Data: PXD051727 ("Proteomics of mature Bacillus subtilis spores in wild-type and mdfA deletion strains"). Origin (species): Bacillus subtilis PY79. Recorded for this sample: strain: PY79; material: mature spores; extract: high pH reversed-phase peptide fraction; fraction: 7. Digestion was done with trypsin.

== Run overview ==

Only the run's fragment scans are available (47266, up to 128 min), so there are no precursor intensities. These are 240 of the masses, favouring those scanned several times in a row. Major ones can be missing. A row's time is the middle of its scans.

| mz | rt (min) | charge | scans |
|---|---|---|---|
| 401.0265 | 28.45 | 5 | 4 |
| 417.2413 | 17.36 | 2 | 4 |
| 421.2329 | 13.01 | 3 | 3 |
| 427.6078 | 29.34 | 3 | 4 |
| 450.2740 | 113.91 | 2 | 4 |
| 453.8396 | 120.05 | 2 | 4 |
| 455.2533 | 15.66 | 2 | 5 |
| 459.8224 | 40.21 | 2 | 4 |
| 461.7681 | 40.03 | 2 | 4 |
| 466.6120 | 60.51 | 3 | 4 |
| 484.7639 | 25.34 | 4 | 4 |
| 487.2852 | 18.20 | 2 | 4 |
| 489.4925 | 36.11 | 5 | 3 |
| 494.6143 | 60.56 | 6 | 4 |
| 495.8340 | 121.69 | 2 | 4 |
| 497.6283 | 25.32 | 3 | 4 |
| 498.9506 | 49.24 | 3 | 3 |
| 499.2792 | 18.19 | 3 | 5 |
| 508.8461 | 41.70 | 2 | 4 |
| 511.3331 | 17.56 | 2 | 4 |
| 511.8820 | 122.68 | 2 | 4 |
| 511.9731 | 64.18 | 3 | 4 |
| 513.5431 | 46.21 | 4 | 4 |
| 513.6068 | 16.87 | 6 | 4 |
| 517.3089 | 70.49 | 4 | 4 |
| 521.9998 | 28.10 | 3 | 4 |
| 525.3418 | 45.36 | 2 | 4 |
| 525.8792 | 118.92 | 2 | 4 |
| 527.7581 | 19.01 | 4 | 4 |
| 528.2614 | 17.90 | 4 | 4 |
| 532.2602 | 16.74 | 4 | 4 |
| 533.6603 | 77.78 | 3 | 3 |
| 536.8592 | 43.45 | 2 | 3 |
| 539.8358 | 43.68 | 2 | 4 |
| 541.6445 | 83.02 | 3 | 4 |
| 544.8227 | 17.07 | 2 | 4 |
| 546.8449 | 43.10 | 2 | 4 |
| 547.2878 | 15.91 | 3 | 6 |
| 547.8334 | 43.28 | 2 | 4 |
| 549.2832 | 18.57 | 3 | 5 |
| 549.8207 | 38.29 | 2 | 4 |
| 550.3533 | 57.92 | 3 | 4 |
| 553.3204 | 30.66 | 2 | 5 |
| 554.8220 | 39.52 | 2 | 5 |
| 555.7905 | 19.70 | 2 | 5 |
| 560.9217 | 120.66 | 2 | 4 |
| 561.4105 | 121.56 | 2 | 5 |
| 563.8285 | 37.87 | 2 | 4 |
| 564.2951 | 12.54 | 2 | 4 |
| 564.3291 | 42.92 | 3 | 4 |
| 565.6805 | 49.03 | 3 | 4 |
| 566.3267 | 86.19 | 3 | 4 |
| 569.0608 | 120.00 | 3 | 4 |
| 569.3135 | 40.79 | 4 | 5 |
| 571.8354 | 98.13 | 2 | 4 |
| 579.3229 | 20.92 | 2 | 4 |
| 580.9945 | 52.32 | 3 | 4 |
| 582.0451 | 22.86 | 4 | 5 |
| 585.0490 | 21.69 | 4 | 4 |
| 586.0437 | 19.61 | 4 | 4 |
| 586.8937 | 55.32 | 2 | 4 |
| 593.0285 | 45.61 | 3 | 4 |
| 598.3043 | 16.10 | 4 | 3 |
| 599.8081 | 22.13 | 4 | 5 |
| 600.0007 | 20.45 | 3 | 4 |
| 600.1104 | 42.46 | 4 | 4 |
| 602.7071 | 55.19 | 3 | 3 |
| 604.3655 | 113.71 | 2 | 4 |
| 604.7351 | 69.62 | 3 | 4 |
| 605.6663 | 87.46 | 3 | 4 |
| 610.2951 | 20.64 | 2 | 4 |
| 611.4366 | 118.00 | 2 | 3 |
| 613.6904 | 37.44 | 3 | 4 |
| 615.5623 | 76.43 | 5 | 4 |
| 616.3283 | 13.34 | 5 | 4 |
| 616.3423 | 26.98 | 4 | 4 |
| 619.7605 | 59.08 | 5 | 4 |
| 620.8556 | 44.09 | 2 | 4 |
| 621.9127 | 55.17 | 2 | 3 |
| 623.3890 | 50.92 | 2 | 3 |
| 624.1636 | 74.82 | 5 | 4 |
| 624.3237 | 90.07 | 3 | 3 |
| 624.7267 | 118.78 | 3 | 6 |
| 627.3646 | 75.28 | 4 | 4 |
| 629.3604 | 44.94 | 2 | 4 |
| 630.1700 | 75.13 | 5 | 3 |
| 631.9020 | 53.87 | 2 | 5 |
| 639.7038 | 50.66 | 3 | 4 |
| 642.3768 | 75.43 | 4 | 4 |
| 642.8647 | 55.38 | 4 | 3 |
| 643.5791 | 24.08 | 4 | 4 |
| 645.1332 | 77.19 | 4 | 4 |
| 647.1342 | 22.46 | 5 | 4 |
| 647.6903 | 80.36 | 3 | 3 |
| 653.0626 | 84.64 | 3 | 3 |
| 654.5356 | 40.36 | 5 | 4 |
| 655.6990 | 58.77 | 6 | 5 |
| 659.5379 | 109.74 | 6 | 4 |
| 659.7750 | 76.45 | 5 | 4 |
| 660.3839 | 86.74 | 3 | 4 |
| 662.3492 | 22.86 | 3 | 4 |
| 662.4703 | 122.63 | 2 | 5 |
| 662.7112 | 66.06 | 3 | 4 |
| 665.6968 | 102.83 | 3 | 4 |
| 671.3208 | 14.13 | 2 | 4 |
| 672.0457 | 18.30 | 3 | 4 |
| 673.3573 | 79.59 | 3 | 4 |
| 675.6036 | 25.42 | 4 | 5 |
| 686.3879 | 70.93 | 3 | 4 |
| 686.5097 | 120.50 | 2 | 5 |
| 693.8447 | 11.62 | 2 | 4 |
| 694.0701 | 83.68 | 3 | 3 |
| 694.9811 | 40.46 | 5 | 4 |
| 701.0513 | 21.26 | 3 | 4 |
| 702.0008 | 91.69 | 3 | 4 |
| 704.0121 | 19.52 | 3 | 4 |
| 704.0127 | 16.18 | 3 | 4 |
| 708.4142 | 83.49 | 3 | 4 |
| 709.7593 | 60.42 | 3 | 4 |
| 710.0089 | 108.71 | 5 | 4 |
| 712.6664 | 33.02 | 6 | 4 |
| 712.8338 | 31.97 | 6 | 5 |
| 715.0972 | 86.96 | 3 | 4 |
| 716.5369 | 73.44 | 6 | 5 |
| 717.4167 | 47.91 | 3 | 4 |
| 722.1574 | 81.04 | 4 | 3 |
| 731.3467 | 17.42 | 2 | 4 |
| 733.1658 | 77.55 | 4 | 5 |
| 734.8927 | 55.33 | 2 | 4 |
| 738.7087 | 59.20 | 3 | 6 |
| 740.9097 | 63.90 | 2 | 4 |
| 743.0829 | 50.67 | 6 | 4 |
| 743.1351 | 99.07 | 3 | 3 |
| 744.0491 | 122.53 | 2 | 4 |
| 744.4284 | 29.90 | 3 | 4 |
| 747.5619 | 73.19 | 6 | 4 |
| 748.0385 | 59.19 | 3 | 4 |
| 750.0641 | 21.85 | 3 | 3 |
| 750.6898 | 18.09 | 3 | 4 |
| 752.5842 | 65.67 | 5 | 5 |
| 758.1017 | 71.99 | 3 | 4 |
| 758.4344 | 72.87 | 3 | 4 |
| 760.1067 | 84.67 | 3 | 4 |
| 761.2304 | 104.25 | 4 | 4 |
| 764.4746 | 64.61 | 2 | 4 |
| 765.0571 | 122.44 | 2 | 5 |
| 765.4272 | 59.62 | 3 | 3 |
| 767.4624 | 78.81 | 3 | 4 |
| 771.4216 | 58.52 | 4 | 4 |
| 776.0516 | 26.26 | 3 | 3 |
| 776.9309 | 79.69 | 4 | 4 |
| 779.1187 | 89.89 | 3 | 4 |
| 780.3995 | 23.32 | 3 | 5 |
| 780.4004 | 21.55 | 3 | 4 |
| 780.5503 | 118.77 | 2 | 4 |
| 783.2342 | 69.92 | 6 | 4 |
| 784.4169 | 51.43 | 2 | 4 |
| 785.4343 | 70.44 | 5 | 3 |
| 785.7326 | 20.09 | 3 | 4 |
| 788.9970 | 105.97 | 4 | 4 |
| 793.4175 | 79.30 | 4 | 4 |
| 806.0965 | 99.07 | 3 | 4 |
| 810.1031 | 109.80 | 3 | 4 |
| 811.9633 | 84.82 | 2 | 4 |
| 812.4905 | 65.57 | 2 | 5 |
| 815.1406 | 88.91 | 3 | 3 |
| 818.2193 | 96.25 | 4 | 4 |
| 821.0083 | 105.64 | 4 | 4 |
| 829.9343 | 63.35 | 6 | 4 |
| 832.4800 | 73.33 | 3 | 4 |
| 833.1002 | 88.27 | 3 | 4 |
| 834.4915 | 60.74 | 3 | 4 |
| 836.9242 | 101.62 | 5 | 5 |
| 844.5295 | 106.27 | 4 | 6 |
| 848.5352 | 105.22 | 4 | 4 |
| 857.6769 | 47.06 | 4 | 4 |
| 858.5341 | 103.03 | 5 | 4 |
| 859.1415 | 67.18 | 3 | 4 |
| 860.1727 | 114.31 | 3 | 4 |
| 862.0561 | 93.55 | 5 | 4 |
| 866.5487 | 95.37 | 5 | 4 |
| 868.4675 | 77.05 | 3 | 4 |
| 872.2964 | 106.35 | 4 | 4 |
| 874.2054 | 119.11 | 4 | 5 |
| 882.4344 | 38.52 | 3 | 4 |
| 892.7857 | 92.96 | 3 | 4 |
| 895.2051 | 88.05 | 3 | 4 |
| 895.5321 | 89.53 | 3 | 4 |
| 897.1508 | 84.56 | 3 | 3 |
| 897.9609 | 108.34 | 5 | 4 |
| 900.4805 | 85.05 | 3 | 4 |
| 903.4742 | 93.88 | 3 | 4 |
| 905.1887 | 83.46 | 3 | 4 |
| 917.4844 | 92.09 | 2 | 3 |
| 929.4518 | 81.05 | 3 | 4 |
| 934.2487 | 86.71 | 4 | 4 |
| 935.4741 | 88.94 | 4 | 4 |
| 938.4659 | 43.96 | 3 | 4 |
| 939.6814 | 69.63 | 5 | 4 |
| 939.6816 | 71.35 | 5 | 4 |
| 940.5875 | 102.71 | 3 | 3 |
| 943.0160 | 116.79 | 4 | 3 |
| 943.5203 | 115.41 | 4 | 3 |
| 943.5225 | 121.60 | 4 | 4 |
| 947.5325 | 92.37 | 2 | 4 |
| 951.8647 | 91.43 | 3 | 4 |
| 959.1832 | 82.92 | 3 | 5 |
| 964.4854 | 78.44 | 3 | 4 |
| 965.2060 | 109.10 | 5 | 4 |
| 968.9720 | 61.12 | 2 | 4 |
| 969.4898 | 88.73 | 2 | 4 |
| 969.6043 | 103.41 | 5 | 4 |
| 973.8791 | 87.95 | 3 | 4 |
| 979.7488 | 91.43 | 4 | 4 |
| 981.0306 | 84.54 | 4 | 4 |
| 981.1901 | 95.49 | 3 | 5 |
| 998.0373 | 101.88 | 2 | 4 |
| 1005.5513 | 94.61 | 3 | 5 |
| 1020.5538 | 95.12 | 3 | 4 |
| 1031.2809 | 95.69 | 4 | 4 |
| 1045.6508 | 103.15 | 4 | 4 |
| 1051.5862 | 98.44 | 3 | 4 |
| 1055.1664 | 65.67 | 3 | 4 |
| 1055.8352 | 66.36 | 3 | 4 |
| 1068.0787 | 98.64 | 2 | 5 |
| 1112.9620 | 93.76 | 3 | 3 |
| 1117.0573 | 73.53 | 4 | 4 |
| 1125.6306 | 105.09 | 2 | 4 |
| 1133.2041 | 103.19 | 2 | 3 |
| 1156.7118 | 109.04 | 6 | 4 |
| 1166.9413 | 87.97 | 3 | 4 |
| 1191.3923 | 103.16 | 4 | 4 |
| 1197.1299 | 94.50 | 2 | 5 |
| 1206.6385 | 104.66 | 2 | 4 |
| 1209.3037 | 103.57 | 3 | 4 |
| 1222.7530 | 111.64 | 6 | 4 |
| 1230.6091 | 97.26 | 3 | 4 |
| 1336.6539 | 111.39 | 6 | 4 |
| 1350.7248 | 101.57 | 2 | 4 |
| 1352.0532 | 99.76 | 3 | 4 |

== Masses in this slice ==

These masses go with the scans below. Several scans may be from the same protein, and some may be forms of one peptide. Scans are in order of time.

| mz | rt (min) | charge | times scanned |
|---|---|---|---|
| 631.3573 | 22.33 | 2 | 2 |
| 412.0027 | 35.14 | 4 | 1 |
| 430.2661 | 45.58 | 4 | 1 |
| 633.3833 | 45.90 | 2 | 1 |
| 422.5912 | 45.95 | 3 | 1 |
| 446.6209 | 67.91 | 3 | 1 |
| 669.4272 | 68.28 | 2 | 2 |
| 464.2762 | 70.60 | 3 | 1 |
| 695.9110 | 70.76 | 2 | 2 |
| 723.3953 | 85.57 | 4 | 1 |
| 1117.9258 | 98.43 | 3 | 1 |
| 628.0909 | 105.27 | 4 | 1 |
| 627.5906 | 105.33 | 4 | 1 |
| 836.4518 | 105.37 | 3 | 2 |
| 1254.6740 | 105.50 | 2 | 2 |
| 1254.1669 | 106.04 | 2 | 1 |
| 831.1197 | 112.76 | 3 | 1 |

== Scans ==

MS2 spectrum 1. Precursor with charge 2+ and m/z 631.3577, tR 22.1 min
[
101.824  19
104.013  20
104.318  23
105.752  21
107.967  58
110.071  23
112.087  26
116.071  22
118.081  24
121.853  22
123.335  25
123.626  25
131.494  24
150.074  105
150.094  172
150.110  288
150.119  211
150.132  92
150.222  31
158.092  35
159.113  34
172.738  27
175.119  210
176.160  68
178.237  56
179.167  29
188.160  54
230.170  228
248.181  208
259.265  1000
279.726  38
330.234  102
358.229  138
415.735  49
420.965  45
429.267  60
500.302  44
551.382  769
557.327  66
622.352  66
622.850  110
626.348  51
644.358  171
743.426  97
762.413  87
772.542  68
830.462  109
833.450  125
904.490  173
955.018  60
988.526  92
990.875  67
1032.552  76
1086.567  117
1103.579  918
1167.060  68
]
Peptide: (+229.16)-QAAGSVSASVR (confident, 99%)
Source protein: UPF0478 protein YtxG (ytxG, P40779)
Ions assigned: 112.087 is R-NH3 immonium, 158.092 is y1-NH3, 175.119 is y1, 230.170 is tag ion, 330.234 is a1, 358.229 is b1, 429.267 is b2, 500.302 is b3, 557.327 is b4, 622.352 is precursor-H2O++, 622.850 is precursor-NH3++, 626.348 is b5-H2O, 644.358 is b5, 743.426 is b6, 762.413 is y8, 830.462 is b7, 833.450 is y9, 904.490 is y10, 988.526 is b9

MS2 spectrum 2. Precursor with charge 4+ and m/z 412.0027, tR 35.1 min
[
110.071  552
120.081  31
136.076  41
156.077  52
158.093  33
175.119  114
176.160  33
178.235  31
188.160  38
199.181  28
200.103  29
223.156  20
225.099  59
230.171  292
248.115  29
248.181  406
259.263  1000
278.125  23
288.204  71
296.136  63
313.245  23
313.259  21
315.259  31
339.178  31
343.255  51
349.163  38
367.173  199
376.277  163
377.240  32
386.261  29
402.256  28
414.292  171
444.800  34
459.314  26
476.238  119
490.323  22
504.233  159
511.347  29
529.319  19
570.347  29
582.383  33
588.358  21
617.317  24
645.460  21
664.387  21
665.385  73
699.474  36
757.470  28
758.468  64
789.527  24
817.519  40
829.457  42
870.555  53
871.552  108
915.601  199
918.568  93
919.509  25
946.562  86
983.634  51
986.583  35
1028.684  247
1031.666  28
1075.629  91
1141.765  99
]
Peptide: HSAAHLLAQAIK(+229.16)R (confident, 99%)
Source protein: Threonine--tRNA ligase 1 (thrS, P18255)
Ions assigned: 110.071 is H immonium, 158.093 is y1-NH3, 175.119 is y1, 225.099 is b2, 230.171 is tag ion, 278.125 is b3-H2O, 296.136 is b3, 339.178 is a4, 349.163 is b4-H2O, 367.173 is b4, 476.238 is a5, 504.233 is b5, 617.317 is b6, 645.460 is y3, 699.474 is y4-NH3, 915.601 is y6, 1028.684 is y7, 1141.765 is y8

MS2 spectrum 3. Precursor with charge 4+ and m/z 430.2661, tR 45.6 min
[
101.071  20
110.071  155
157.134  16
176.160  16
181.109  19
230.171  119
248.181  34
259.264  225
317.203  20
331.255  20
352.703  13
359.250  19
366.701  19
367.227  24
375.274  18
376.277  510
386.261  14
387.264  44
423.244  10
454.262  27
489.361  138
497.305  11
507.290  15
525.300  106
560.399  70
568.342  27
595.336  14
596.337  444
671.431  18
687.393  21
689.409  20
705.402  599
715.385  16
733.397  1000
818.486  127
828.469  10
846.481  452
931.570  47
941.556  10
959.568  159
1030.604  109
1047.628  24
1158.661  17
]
Peptide: (+229.16)-HSAAHLLAQAIK(+229.16) (confident, 99%)
Source protein: Threonine--tRNA ligase 1 (thrS, P18255)
Ions assigned: 101.071 is Q immonium, 110.071 is H immonium, 230.171 is tag ion, 359.250 is y1-NH3, 367.227 is b1, 376.277 is y1, 454.262 is b2, 489.361 is y2, 497.305 is a3, 507.290 is b3-H2O, 525.300 is b3, 560.399 is y3, 568.342 is a4, 596.337 is b4, 671.431 is y4-NH3, 705.402 is a5, 715.385 is b5-H2O, 733.397 is b5, 818.486 is a6, 828.469 is b6-H2O, 846.481 is b6, 931.570 is a7, 941.556 is b7-H2O, 959.568 is b7, 1030.604 is b8, 1158.661 is b9

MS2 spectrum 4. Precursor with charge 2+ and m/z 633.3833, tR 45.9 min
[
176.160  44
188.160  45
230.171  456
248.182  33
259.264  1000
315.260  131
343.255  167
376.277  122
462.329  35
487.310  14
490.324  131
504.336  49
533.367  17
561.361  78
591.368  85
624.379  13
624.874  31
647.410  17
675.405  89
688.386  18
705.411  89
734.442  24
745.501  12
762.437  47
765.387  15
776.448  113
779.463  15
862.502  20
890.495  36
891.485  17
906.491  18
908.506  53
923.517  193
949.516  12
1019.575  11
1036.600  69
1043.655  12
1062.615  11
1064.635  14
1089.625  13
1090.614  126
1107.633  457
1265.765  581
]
Peptide: (+229.16)-LFANSQK(+229.16) (confident, 99%)
Source protein: Threonine--tRNA ligase 1 (thrS, P18255)
Ions assigned: 230.171 is tag ion, 315.260 is a1, 343.255 is b1, 376.277 is y1, 462.329 is a2, 487.310 is y2-NH3, 490.324 is b2, 504.336 is y2, 533.367 is a3, 561.361 is b3, 591.368 is y3, 624.379 is precursor-H2O++, 624.874 is precursor-NH3++, 647.410 is a4, 675.405 is b4, 688.386 is y4-NH3, 705.411 is y4, 734.442 is a5, 762.437 is b5, 776.448 is y5, 862.502 is a6, 890.495 is b6, 906.491 is y6-NH3, 923.517 is y6, 1265.765 is precursor

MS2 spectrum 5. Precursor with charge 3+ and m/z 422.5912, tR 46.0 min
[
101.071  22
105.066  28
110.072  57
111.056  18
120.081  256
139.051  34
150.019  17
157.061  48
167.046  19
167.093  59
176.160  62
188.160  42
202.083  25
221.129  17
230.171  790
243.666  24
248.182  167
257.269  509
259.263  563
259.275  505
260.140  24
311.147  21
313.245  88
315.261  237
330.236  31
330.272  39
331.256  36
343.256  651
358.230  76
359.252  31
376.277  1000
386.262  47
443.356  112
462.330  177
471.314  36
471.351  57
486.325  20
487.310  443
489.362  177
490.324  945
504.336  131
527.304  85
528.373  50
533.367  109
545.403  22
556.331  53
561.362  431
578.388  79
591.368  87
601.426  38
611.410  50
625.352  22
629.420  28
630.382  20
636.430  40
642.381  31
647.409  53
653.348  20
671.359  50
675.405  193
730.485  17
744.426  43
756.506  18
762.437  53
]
The same neutral mass as scan 4, in a different charge state and at about the same time. Recurring here: scan 4's b1, b2, b3, b4, b5, y1, y2 and y3.
Peptide: (+229.16)-LFANSQK(+229.16) (confident, 99%)
Source protein: Threonine--tRNA ligase 1 (thrS, P18255)
Ions assigned: 101.071 is Q immonium, 120.081 is F immonium, 202.083 is int(NS), 230.171 is tag ion, 315.261 is a1, 343.256 is b1, 359.252 is y1-NH3, 376.277 is y1, 462.330 is a2, 486.325 is y2-H2O, 487.310 is y2-NH3, 490.324 is b2, 504.336 is y2, 533.367 is a3, 561.362 is b3, 591.368 is y3, 647.409 is a4, 675.405 is b4, 744.426 is b5-H2O, 762.437 is b5

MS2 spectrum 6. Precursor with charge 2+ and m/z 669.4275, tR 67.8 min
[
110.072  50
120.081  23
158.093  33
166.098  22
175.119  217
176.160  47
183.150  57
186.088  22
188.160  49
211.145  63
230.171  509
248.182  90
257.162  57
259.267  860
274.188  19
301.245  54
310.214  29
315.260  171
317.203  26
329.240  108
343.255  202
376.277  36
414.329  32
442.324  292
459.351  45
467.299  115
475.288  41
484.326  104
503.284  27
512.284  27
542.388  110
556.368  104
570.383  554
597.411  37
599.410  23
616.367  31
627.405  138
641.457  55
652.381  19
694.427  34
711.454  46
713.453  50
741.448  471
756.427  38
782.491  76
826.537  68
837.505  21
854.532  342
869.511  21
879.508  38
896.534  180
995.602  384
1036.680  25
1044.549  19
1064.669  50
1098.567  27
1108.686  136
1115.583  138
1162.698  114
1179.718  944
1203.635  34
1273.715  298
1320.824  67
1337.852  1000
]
Peptide: (+229.16)-IVNANLPIVR (confident, 99%)
Source protein: Threonine--tRNA ligase 1 (thrS, P18255)
Ions assigned: 158.093 is y1-NH3, 175.119 is y1, 230.171 is tag ion, 257.162 is y2-NH3, 274.188 is y2, 310.214 is int(PIV), 315.260 is a1, 343.255 is b1, 414.329 is a2, 442.324 is b2, 467.299 is y4-NH3, 484.326 is y4, 556.368 is b3, 597.411 is y5, 599.410 is a4, 627.405 is b4, 694.427 is y6-NH3, 711.454 is y6, 713.453 is a5, 741.448 is b5, 782.491 is y7, 826.537 is a6, 837.505 is b6-NH3, 854.532 is b6, 879.508 is y8-NH3, 896.534 is y8, 995.602 is y9, 1036.680 is a8, 1064.669 is b8, 1337.852 is precursor

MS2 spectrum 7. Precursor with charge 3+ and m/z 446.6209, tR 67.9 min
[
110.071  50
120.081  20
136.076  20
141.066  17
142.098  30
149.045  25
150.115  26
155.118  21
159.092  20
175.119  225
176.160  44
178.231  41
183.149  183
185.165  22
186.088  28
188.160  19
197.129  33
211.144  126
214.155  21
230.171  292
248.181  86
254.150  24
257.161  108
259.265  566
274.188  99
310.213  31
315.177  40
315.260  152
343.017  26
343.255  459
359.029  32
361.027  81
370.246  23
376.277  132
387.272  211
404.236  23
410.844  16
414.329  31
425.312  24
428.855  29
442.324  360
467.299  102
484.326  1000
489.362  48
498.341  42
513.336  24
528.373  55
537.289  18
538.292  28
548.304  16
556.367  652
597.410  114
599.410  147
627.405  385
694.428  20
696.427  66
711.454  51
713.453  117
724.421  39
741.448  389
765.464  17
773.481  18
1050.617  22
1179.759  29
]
Same neutral mass as scan 6, in a different charge state and at about the same time. The peaks in common include that scan's b3, b4, b5, y1, y2, y4, y5 and y6.
Peptide: (+229.16)-IVNANLPIVR (confident, 99%)
Source protein: Threonine--tRNA ligase 1 (thrS, P18255)
Ions assigned: 175.119 is y1, 183.149 is int(LP-CO), 186.088 is int(NA), 211.144 is int(LP), 230.171 is tag ion, 257.161 is y2-NH3, 274.188 is y2, 310.213 is int(PIV), 315.260 is a1, 343.255 is b1, 370.246 is y3-NH3, 387.272 is y3, 414.329 is a2, 442.324 is b2, 467.299 is y4-NH3, 484.326 is y4, 528.373 is a3, 556.367 is b3, 597.410 is y5, 599.410 is a4, 627.405 is b4, 694.428 is y6-NH3, 711.454 is y6, 713.453 is a5, 724.421 is b5-NH3, 741.448 is b5, 765.464 is y7-NH3

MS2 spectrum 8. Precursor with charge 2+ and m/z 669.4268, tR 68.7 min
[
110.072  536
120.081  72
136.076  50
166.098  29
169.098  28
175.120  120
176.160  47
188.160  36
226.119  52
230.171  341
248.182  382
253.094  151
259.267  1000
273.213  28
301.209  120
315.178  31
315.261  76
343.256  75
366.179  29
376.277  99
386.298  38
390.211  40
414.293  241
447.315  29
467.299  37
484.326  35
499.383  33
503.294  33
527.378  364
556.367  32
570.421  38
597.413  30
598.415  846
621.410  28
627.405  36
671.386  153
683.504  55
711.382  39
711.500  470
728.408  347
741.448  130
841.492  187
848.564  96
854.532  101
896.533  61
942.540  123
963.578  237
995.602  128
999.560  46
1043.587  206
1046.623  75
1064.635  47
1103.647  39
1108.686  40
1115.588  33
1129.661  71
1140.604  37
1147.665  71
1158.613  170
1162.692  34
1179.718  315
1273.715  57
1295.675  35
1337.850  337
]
The same precursor as scan 6. The peaks in common include scan 6's b4, b5, b6, y1, y4, y5, y8 and y9.
Peptide: (+229.16)-IVNANLPIVR (probable, 90%)
Source protein: Threonine--tRNA ligase 1 (thrS, P18255)
Ions assigned: 175.120 is y1, 230.171 is tag ion, 315.261 is a1, 343.256 is b1, 467.299 is y4-NH3, 484.326 is y4, 556.367 is b3, 597.413 is y5, 627.405 is b4, 741.448 is b5, 854.532 is b6, 896.533 is y8, 995.602 is y9, 1337.850 is precursor

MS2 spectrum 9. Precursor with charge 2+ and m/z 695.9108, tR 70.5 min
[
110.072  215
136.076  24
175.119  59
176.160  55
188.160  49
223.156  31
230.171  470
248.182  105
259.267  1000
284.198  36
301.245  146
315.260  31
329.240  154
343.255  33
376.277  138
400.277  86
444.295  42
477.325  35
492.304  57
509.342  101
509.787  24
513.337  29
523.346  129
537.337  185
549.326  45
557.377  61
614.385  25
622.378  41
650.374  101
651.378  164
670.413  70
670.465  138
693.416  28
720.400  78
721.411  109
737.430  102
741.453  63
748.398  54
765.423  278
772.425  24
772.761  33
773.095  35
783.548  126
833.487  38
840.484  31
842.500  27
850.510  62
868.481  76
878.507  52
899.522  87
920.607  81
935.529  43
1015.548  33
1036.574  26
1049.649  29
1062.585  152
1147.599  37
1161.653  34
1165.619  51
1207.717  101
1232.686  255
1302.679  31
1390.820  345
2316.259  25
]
Peptide: (+229.16)-VYGTAFFK(+229.16) (confident, 99%)
Source protein: Threonine--tRNA ligase 1 (thrS, P18255)
Ions assigned: 136.076 is Y immonium, 230.171 is tag ion, 301.245 is a1, 329.240 is b1, 376.277 is y1, 492.304 is b2, 523.346 is y2, 549.326 is b3, 622.378 is a4, 650.374 is b4, 670.413 is y3, 693.416 is a5, 721.411 is b5, 741.453 is y4, 840.484 is a6, 842.500 is y5, 868.481 is b6, 899.522 is y6, 1015.548 is b7, 1062.585 is y7, 1390.820 is precursor
Likely interfering peptide: (+229.16)-LGHNNIGTEHILLGLVR, 3+, precursor 695.74. Ions: 175.119 is y1, 400.277 is b2, 444.295 is y4, 537.337 is b3, 557.377 is y5, 651.378 is b4, 670.465 is y6, 765.423 is b5, 783.548 is y7, 878.507 is b6, 920.607 is y8, 935.529 is b7, 1036.574 is b8, 1049.649 is y9, 1165.619 is b9, 1207.717 is y11, 1302.679 is b10

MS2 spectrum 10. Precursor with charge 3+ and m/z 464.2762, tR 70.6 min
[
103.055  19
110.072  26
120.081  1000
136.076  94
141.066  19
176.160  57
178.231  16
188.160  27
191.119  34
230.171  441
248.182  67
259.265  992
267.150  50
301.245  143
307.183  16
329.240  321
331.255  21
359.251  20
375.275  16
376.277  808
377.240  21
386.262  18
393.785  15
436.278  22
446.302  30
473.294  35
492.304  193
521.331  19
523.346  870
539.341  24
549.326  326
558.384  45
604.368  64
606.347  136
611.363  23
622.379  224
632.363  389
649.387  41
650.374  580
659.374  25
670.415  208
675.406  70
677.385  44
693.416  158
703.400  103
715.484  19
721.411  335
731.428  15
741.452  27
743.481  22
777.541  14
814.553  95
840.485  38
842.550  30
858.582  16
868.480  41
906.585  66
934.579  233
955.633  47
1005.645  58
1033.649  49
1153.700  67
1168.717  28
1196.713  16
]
Same neutral mass as scan 9, in a different charge state and at about the same time. Recurring here: scan 9's b3, b4, b5, b6, y1, y2, y3 and y4.
Peptide: (+229.16)-VYGTAFFK(+229.16) (confident, 99%)
Source protein: Threonine--tRNA ligase 1 (thrS, P18255)
Ions assigned: 120.081 is F immonium, 136.076 is Y immonium, 230.171 is tag ion, 301.245 is a1, 329.240 is b1, 359.251 is y1-NH3, 376.277 is y1, 492.304 is b2, 521.331 is a3, 523.346 is y2, 549.326 is b3, 622.379 is a4, 632.363 is b4-H2O, 650.374 is b4, 670.415 is y3, 693.416 is a5, 703.400 is b5-H2O, 721.411 is b5, 741.452 is y4, 840.485 is a6, 868.480 is b6

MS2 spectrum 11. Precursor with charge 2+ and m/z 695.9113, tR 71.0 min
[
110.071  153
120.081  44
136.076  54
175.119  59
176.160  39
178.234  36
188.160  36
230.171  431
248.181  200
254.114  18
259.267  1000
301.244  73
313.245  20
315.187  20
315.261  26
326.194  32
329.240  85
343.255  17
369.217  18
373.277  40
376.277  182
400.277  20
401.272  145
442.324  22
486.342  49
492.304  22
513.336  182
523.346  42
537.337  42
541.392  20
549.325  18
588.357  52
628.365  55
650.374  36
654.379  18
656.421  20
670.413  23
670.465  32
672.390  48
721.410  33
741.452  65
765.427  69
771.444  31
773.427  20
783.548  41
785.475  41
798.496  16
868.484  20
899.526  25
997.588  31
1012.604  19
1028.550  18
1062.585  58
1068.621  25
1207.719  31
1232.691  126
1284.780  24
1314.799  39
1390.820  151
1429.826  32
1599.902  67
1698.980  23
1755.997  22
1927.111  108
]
Same precursor as scan 9 and at about the same time. The peaks in common include that scan's b5, b6, y1, y2, y3, y4, y6 and y7.
Peptide: (+229.16)-VYGTAFFK(+229.16) (confident, 99%)
Source protein: Threonine--tRNA ligase 1 (thrS, P18255)
Ions assigned: 120.081 is F immonium, 136.076 is Y immonium, 230.171 is tag ion, 301.244 is a1, 329.240 is b1, 376.277 is y1, 492.304 is b2, 523.346 is y2, 549.325 is b3, 650.374 is b4, 670.413 is y3, 721.410 is b5, 741.452 is y4, 868.484 is b6, 899.526 is y6, 1062.585 is y7, 1390.820 is precursor
Likely interfering peptide: (+229.16)-LGHNNIGTEHILLGLVR, 3+, precursor 695.74. Ions: 175.119 is y1, 400.277 is b2, 537.337 is b3, 670.465 is y6, 765.427 is b5, 783.548 is y7, 1207.719 is y11

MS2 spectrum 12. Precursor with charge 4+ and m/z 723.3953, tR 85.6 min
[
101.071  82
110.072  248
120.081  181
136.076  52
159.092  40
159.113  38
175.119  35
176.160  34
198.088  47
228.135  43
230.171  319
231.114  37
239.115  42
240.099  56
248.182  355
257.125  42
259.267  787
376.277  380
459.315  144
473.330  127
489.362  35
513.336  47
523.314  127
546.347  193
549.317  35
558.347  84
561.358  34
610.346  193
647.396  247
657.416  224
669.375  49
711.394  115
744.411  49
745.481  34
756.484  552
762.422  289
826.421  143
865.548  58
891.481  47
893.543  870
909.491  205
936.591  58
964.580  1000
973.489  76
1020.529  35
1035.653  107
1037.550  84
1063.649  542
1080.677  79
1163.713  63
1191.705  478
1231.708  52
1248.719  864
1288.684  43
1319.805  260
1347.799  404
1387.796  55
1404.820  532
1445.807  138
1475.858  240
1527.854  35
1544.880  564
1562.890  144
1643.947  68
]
Peptide: (+229.16)-LNTVVHAVQGVGASVQQFN(+0.98)TSM(+15.99)K(+229.16) (probable, 90%)
Source protein: UPF0478 protein YtxG (ytxG, P40779)
Ions assigned: 101.071 is Q immonium, 110.072 is H immonium, 120.081 is F immonium, 228.135 is int(VQ), 230.171 is tag ion, 257.125 is int(QQ), 376.277 is y1, 459.315 is y2-CH4SO, 523.314 is y2, 546.347 is y3-CH4SO, 558.347 is b3, 610.346 is y3, 647.396 is y4-CH4SO, 657.416 is b4, 711.394 is y4, 756.484 is b5, 762.422 is y5-CH4SO, 826.421 is y5, 865.548 is a6, 893.543 is b6, 909.491 is y6-CH4SO, 936.591 is a7, 964.580 is b7, 973.489 is y6, 1035.653 is a8, 1037.550 is y7-CH4SO, 1063.649 is b8, 1163.713 is a9, 1191.705 is b9, 1231.708 is b10-NH3, 1248.719 is b10, 1319.805 is a11, 1347.799 is b11, 1387.796 is b12-NH3, 1404.820 is b12, 1475.858 is b13, 1544.880 is b14-H2O, 1562.890 is b14, 1643.947 is b15-H2O

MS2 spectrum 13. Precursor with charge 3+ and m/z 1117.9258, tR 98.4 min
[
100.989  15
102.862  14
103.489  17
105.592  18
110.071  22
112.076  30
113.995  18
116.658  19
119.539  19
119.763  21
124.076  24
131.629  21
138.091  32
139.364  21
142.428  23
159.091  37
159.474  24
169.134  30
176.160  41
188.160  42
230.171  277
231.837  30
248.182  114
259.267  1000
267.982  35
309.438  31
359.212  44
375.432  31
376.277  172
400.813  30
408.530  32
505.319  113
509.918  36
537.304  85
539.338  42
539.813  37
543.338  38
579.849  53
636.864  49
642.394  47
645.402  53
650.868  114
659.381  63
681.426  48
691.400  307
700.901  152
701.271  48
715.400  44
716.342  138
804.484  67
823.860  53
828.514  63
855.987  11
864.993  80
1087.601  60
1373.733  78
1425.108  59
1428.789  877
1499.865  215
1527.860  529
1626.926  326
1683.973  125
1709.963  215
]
Peptide: (+229.16)-ENQDK(+229.16)INQVVTWSQAAM(+15.99)EIWEK(+229.16) as its M+1 isotope (probable, 85%) / (+229.16)-ENQDK(+229.16)INQVVTW(+15.99)SQAAMEIWEK(+229.16) as its M+1 isotope (unlikely, 10%)
Source protein: UPF0478 protein YtxG (ytxG, P40779)
Ions assigned (top candidate): 159.091 is W immonium, 230.171 is tag ion, 359.212 is b1, 376.277 is y1, 505.319 is y2, 537.304 is b5++, 650.868 is b7++, 691.400 is y3, 715.400 is int(NQDK(+229.16)), 716.342 is b4, 804.484 is y4, 1087.601 is y7-CH4SO, 1373.733 is y10-CH4SO, 1428.789 is b8, 1499.865 is a9, 1527.860 is b9, 1626.926 is b10, 1709.963 is b11-H2O

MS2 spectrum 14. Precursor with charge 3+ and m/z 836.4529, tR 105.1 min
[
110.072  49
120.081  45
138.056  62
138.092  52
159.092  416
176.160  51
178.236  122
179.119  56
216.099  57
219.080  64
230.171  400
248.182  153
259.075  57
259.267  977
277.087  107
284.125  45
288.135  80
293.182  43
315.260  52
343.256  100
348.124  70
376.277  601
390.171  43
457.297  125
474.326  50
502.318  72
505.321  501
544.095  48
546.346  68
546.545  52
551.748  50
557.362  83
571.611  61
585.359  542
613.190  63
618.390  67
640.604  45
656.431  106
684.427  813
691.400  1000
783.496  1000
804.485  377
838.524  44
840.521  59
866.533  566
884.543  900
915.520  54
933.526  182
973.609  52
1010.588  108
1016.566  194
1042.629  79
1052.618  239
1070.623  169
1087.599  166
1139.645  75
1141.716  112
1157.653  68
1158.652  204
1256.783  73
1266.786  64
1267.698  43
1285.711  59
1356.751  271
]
Peptide: (+229.16)-INQVVTWSQAAM(+15.99)EIWEK(+229.16) (confident, 99%)
Source protein: UPF0478 protein YtxG (ytxG, P40779)
Ions assigned: 159.092 is W immonium, 216.099 is int(SQ), 219.080 is int(AM(+15.99)), 230.171 is tag ion, 259.075 is int(M(+15.99)E-H2O), 277.087 is int(M(+15.99)E), 288.135 is int(TW), 315.260 is a1, 343.256 is b1, 348.124 is int(AM(+15.99)E), 376.277 is y1, 390.171 is int(M(+15.99)EI), 457.297 is b2, 505.321 is y2, 557.362 is a3, 585.359 is b3, 656.431 is a4, 684.427 is b4, 691.400 is y3, 783.496 is b5, 804.485 is y4, 866.533 is b6-H2O, 884.543 is b6, 915.520 is y5-H2O, 933.526 is y5, 1016.566 is y6-CH4SO, 1042.629 is a7, 1052.618 is b7-H2O, 1070.623 is b7, 1087.599 is y7-CH4SO, 1139.645 is b8-H2O, 1157.653 is b8, 1267.698 is b9-H2O, 1285.711 is b9, 1356.751 is b10

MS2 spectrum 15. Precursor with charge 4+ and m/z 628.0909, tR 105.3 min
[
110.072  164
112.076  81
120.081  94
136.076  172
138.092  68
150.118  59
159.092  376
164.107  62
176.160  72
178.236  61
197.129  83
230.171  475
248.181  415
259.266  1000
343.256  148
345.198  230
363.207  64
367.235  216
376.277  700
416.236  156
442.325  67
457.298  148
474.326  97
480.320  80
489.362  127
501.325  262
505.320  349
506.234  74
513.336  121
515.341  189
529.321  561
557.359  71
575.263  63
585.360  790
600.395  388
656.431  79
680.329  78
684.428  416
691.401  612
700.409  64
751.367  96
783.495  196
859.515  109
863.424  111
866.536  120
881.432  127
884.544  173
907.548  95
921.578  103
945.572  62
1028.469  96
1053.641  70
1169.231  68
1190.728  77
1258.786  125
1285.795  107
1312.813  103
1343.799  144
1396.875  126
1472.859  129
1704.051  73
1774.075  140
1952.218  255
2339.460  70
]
Peptide: (+229.16)-INQVVTWSQAAM(+15.99)EIWEK(+229.16) as its M+2 isotope (probable, 85%) / (+229.16)-INQVVTW(+15.99)SQAAMEIWEK(+229.16) as its M+2 isotope (unlikely, 15%)
Source protein: UPF0478 protein YtxG (ytxG, P40779)
Ions assigned (top candidate): 159.092 is W immonium, 230.171 is tag ion, 343.256 is b1, 376.277 is y1, 457.298 is b2, 505.320 is y2, 557.359 is a3, 585.360 is b3, 656.431 is a4, 684.428 is b4, 691.401 is y3, 783.495 is b5, 866.536 is b6-H2O, 884.544 is b6

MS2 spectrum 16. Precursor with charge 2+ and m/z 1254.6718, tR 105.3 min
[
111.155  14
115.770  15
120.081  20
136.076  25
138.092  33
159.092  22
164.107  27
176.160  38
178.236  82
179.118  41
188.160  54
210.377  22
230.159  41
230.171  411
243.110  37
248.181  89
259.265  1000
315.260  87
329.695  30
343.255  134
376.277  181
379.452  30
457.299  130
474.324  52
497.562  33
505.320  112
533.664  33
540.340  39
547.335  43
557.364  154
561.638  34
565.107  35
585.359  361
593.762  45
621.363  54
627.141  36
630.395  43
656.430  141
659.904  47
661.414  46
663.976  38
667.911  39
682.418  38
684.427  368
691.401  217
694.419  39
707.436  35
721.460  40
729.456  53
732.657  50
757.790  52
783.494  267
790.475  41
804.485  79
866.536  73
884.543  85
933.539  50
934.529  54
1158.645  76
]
Peptide: (+229.16)-INQVVTWSQAAM(+15.99)EIWEK(+229.16) as its M+1 isotope (probable, 90%) / (+229.16)-INQVVTW(+15.99)SQAAMEIWEK(+229.16) as its M+1 isotope (unlikely, 10%)
Source protein: UPF0478 protein YtxG (ytxG, P40779)
Ions assigned (top candidate): 159.092 is W immonium, 230.171 is tag ion, 243.110 is int(NQ), 315.260 is a1, 343.255 is b1, 376.277 is y1, 457.299 is b2, 505.320 is y2, 557.364 is a3, 585.359 is b3, 656.430 is a4, 684.427 is b4, 691.401 is y3, 783.494 is b5, 804.485 is y4, 866.536 is b6-H2O, 884.543 is b6, 1158.645 is y8-CH4SO

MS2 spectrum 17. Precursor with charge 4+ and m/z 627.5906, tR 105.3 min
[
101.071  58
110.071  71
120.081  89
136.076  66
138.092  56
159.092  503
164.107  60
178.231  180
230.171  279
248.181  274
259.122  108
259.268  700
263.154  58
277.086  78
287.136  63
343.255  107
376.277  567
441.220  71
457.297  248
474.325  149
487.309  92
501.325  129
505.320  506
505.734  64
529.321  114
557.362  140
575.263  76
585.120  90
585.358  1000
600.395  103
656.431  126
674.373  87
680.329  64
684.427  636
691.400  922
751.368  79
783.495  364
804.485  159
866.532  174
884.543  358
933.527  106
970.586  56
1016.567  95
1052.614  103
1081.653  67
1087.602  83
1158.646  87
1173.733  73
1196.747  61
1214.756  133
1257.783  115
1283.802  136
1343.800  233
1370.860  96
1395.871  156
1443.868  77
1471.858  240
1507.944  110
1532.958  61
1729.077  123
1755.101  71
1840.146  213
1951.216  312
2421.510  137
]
The same neutral mass as scan 14, at another charge and at about the same time. Recurring here: scan 14's b4, b5, b6, y1, y2, y3, y4 and y5.
Peptide: (+229.16)-INQVVTWSQAAM(+15.99)EIWEK(+229.16) (confident, 99%)
Source protein: UPF0478 protein YtxG (ytxG, P40779)
Ions assigned: 101.071 is Q immonium, 159.092 is W immonium, 230.171 is tag ion, 277.086 is int(M(+15.99)E), 287.136 is int(SQA), 343.255 is b1, 376.277 is y1, 457.297 is b2, 487.309 is y2-H2O, 505.320 is y2, 557.362 is a3, 585.358 is b3, 656.431 is a4, 674.373 is y3-NH3, 684.427 is b4, 691.400 is y3, 783.495 is b5, 804.485 is y4, 866.532 is b6-H2O, 884.543 is b6, 933.527 is y5, 1016.567 is y6-CH4SO, 1052.614 is b7-H2O, 1087.602 is y7-CH4SO, 1158.646 is y8-CH4SO

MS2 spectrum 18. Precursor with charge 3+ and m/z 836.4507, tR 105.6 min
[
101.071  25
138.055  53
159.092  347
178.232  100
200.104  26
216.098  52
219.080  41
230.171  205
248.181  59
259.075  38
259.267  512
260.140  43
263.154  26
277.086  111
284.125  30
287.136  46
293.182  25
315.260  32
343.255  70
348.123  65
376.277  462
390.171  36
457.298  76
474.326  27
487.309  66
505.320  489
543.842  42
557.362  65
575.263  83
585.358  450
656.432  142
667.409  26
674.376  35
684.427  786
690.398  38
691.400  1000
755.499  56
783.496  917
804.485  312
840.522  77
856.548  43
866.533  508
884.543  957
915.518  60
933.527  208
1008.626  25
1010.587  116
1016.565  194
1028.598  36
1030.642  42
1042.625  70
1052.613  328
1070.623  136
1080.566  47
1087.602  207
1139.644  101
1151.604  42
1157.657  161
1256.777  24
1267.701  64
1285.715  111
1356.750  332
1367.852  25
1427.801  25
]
The same neutral mass as scan 17, at another charge and at about the same time. The peaks in common include scan 17's b4, b5, b6, y1, y2, y3, y4 and y5.
Peptide: (+229.16)-INQVVTWSQAAM(+15.99)EIWEK(+229.16) (confident, 99%)
Source protein: UPF0478 protein YtxG (ytxG, P40779)
Ions assigned: 101.071 is Q immonium, 159.092 is W immonium, 200.104 is int(QA), 216.098 is int(SQ), 219.080 is int(AM(+15.99)), 230.171 is tag ion, 259.075 is int(M(+15.99)E-H2O), 277.086 is int(M(+15.99)E), 287.136 is int(SQA), 315.260 is a1, 343.255 is b1, 348.123 is int(AM(+15.99)E), 376.277 is y1, 390.171 is int(M(+15.99)EI), 457.298 is b2, 487.309 is y2-H2O, 505.320 is y2, 557.362 is a3, 585.358 is b3, 656.432 is a4, 674.376 is y3-NH3, 684.427 is b4, 691.400 is y3, 755.499 is a5, 783.496 is b5, 804.485 is y4, 856.548 is a6, 866.533 is b6-H2O, 884.543 is b6, 915.518 is y5-H2O, 933.527 is y5, 1016.565 is y6-CH4SO, 1042.625 is a7, 1052.613 is b7-H2O, 1070.623 is b7, 1080.566 is y6, 1087.602 is y7-CH4SO, 1139.644 is b8-H2O, 1151.604 is y7, 1157.657 is b8, 1267.701 is b9-H2O, 1285.715 is b9, 1356.750 is b10, 1427.801 is b11

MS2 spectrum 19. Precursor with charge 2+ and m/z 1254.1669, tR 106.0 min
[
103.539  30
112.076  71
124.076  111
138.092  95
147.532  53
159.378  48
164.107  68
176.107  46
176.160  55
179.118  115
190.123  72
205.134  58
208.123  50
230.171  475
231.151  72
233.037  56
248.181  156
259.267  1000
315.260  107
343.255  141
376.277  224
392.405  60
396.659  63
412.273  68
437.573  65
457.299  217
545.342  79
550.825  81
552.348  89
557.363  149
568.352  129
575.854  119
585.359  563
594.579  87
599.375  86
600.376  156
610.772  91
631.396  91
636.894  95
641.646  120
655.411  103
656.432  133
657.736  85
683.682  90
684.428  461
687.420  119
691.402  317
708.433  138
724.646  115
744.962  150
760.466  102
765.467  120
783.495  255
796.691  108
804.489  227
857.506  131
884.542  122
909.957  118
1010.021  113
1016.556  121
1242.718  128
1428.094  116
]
Same neutral mass as scan 18, in a different charge state and at about the same time. Shared peaks include scan 18's b2, b3, b4, b5, b6, y1, y3 and y4.
Peptide: (+229.16)-INQVVTWSQAAM(+15.99)EIWEK(+229.16) (confident, 99%)
Source protein: UPF0478 protein YtxG (ytxG, P40779)
Ions assigned: 230.171 is tag ion, 315.260 is a1, 343.255 is b1, 376.277 is y1, 457.299 is b2, 557.363 is a3, 585.359 is b3, 656.432 is a4, 684.428 is b4, 691.402 is y3, 783.495 is b5, 804.489 is y4, 884.542 is b6

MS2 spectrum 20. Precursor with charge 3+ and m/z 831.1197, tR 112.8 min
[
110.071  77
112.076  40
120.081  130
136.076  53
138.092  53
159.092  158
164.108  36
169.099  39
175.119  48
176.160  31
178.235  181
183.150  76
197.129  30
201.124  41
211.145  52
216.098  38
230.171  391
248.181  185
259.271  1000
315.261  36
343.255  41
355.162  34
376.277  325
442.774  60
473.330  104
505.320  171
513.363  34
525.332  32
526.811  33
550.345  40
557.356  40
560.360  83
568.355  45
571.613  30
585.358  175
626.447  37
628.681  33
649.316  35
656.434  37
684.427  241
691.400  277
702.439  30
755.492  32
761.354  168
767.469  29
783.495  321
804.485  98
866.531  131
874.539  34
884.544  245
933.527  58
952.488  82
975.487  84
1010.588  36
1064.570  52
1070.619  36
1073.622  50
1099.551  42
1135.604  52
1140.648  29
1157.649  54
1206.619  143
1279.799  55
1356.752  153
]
Relative to scan 19, the neutral mass is about 15.98 Da lighter. The peaks in common include scan 19's b1, b3, b4, b5, b6, y1, y3 and y4.
Peptide: (+229.16)-INQVVTWSQAAMEIWEK(+229.16) (confident, 99%)
Source protein: UPF0478 protein YtxG (ytxG, P40779)
Ions assigned: 159.092 is W immonium, 201.124 is int(VT), 216.098 is int(SQ), 230.171 is tag ion, 315.261 is a1, 343.255 is b1, 376.277 is y1, 505.320 is y2, 585.358 is b3, 656.434 is a4, 684.427 is b4, 691.400 is y3, 783.495 is b5, 804.485 is y4, 866.531 is b6-H2O, 884.544 is b6, 933.527 is y5, 1064.570 is y6, 1070.619 is b7, 1135.604 is y7, 1157.649 is b8, 1356.752 is b10

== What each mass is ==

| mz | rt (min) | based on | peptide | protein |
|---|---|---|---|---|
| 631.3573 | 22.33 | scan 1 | (+229.16)-QAAGSVSASVR | ytxG |
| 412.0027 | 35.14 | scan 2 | HSAAHLLAQAIK(+229.16)R | thrS |
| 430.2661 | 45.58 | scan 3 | (+229.16)-HSAAHLLAQAIK(+229.16) | thrS |
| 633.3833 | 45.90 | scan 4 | (+229.16)-LFANSQK(+229.16) | thrS |
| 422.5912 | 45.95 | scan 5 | (+229.16)-LFANSQK(+229.16) | thrS |
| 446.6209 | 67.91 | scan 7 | (+229.16)-IVNANLPIVR | thrS |
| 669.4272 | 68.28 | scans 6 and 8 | (+229.16)-IVNANLPIVR | thrS |
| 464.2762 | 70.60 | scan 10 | (+229.16)-VYGTAFFK(+229.16) | thrS |
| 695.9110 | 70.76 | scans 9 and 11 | (+229.16)-VYGTAFFK(+229.16) | thrS |
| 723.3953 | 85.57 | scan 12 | (+229.16)-LNTVVHAVQGVGASVQQFN(+0.98)TSM(+15.99)K(+229.16) | ytxG |
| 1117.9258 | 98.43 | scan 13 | (+229.16)-ENQDK(+229.16)INQVVTWSQAAM(+15.99)EIWEK(+229.16) as its M+1 isotope (site uncertain) | ytxG |
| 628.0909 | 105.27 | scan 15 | (+229.16)-INQVVTWSQAAM(+15.99)EIWEK(+229.16) as its M+2 isotope (site uncertain) | ytxG |
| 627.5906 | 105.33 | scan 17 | (+229.16)-INQVVTWSQAAM(+15.99)EIWEK(+229.16) | ytxG |
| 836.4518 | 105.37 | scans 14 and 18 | (+229.16)-INQVVTWSQAAM(+15.99)EIWEK(+229.16) | ytxG |
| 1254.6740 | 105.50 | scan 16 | (+229.16)-INQVVTWSQAAM(+15.99)EIWEK(+229.16) as its M+1 isotope (site uncertain) | ytxG |
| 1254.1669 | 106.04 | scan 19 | (+229.16)-INQVVTWSQAAM(+15.99)EIWEK(+229.16) | ytxG |
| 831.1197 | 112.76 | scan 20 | (+229.16)-INQVVTWSQAAMEIWEK(+229.16) | ytxG |

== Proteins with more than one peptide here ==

- Scans 1, 12, 13, 14, 15, 16, 17, 18, 19 and 20: 4 peptides of UPF0478 protein YtxG (ytxG, P40779). These scans cover residues 76-131 of its 140 residues.
- Scans 2, 3, 4, 5, 6, 7, 8, 9, 10 and 11: 5 peptides of Threonine--tRNA ligase 1 (thrS, P18255). These scans cover residues 76-88, 130-139, 220-227 and 255-261 of its 643 residues.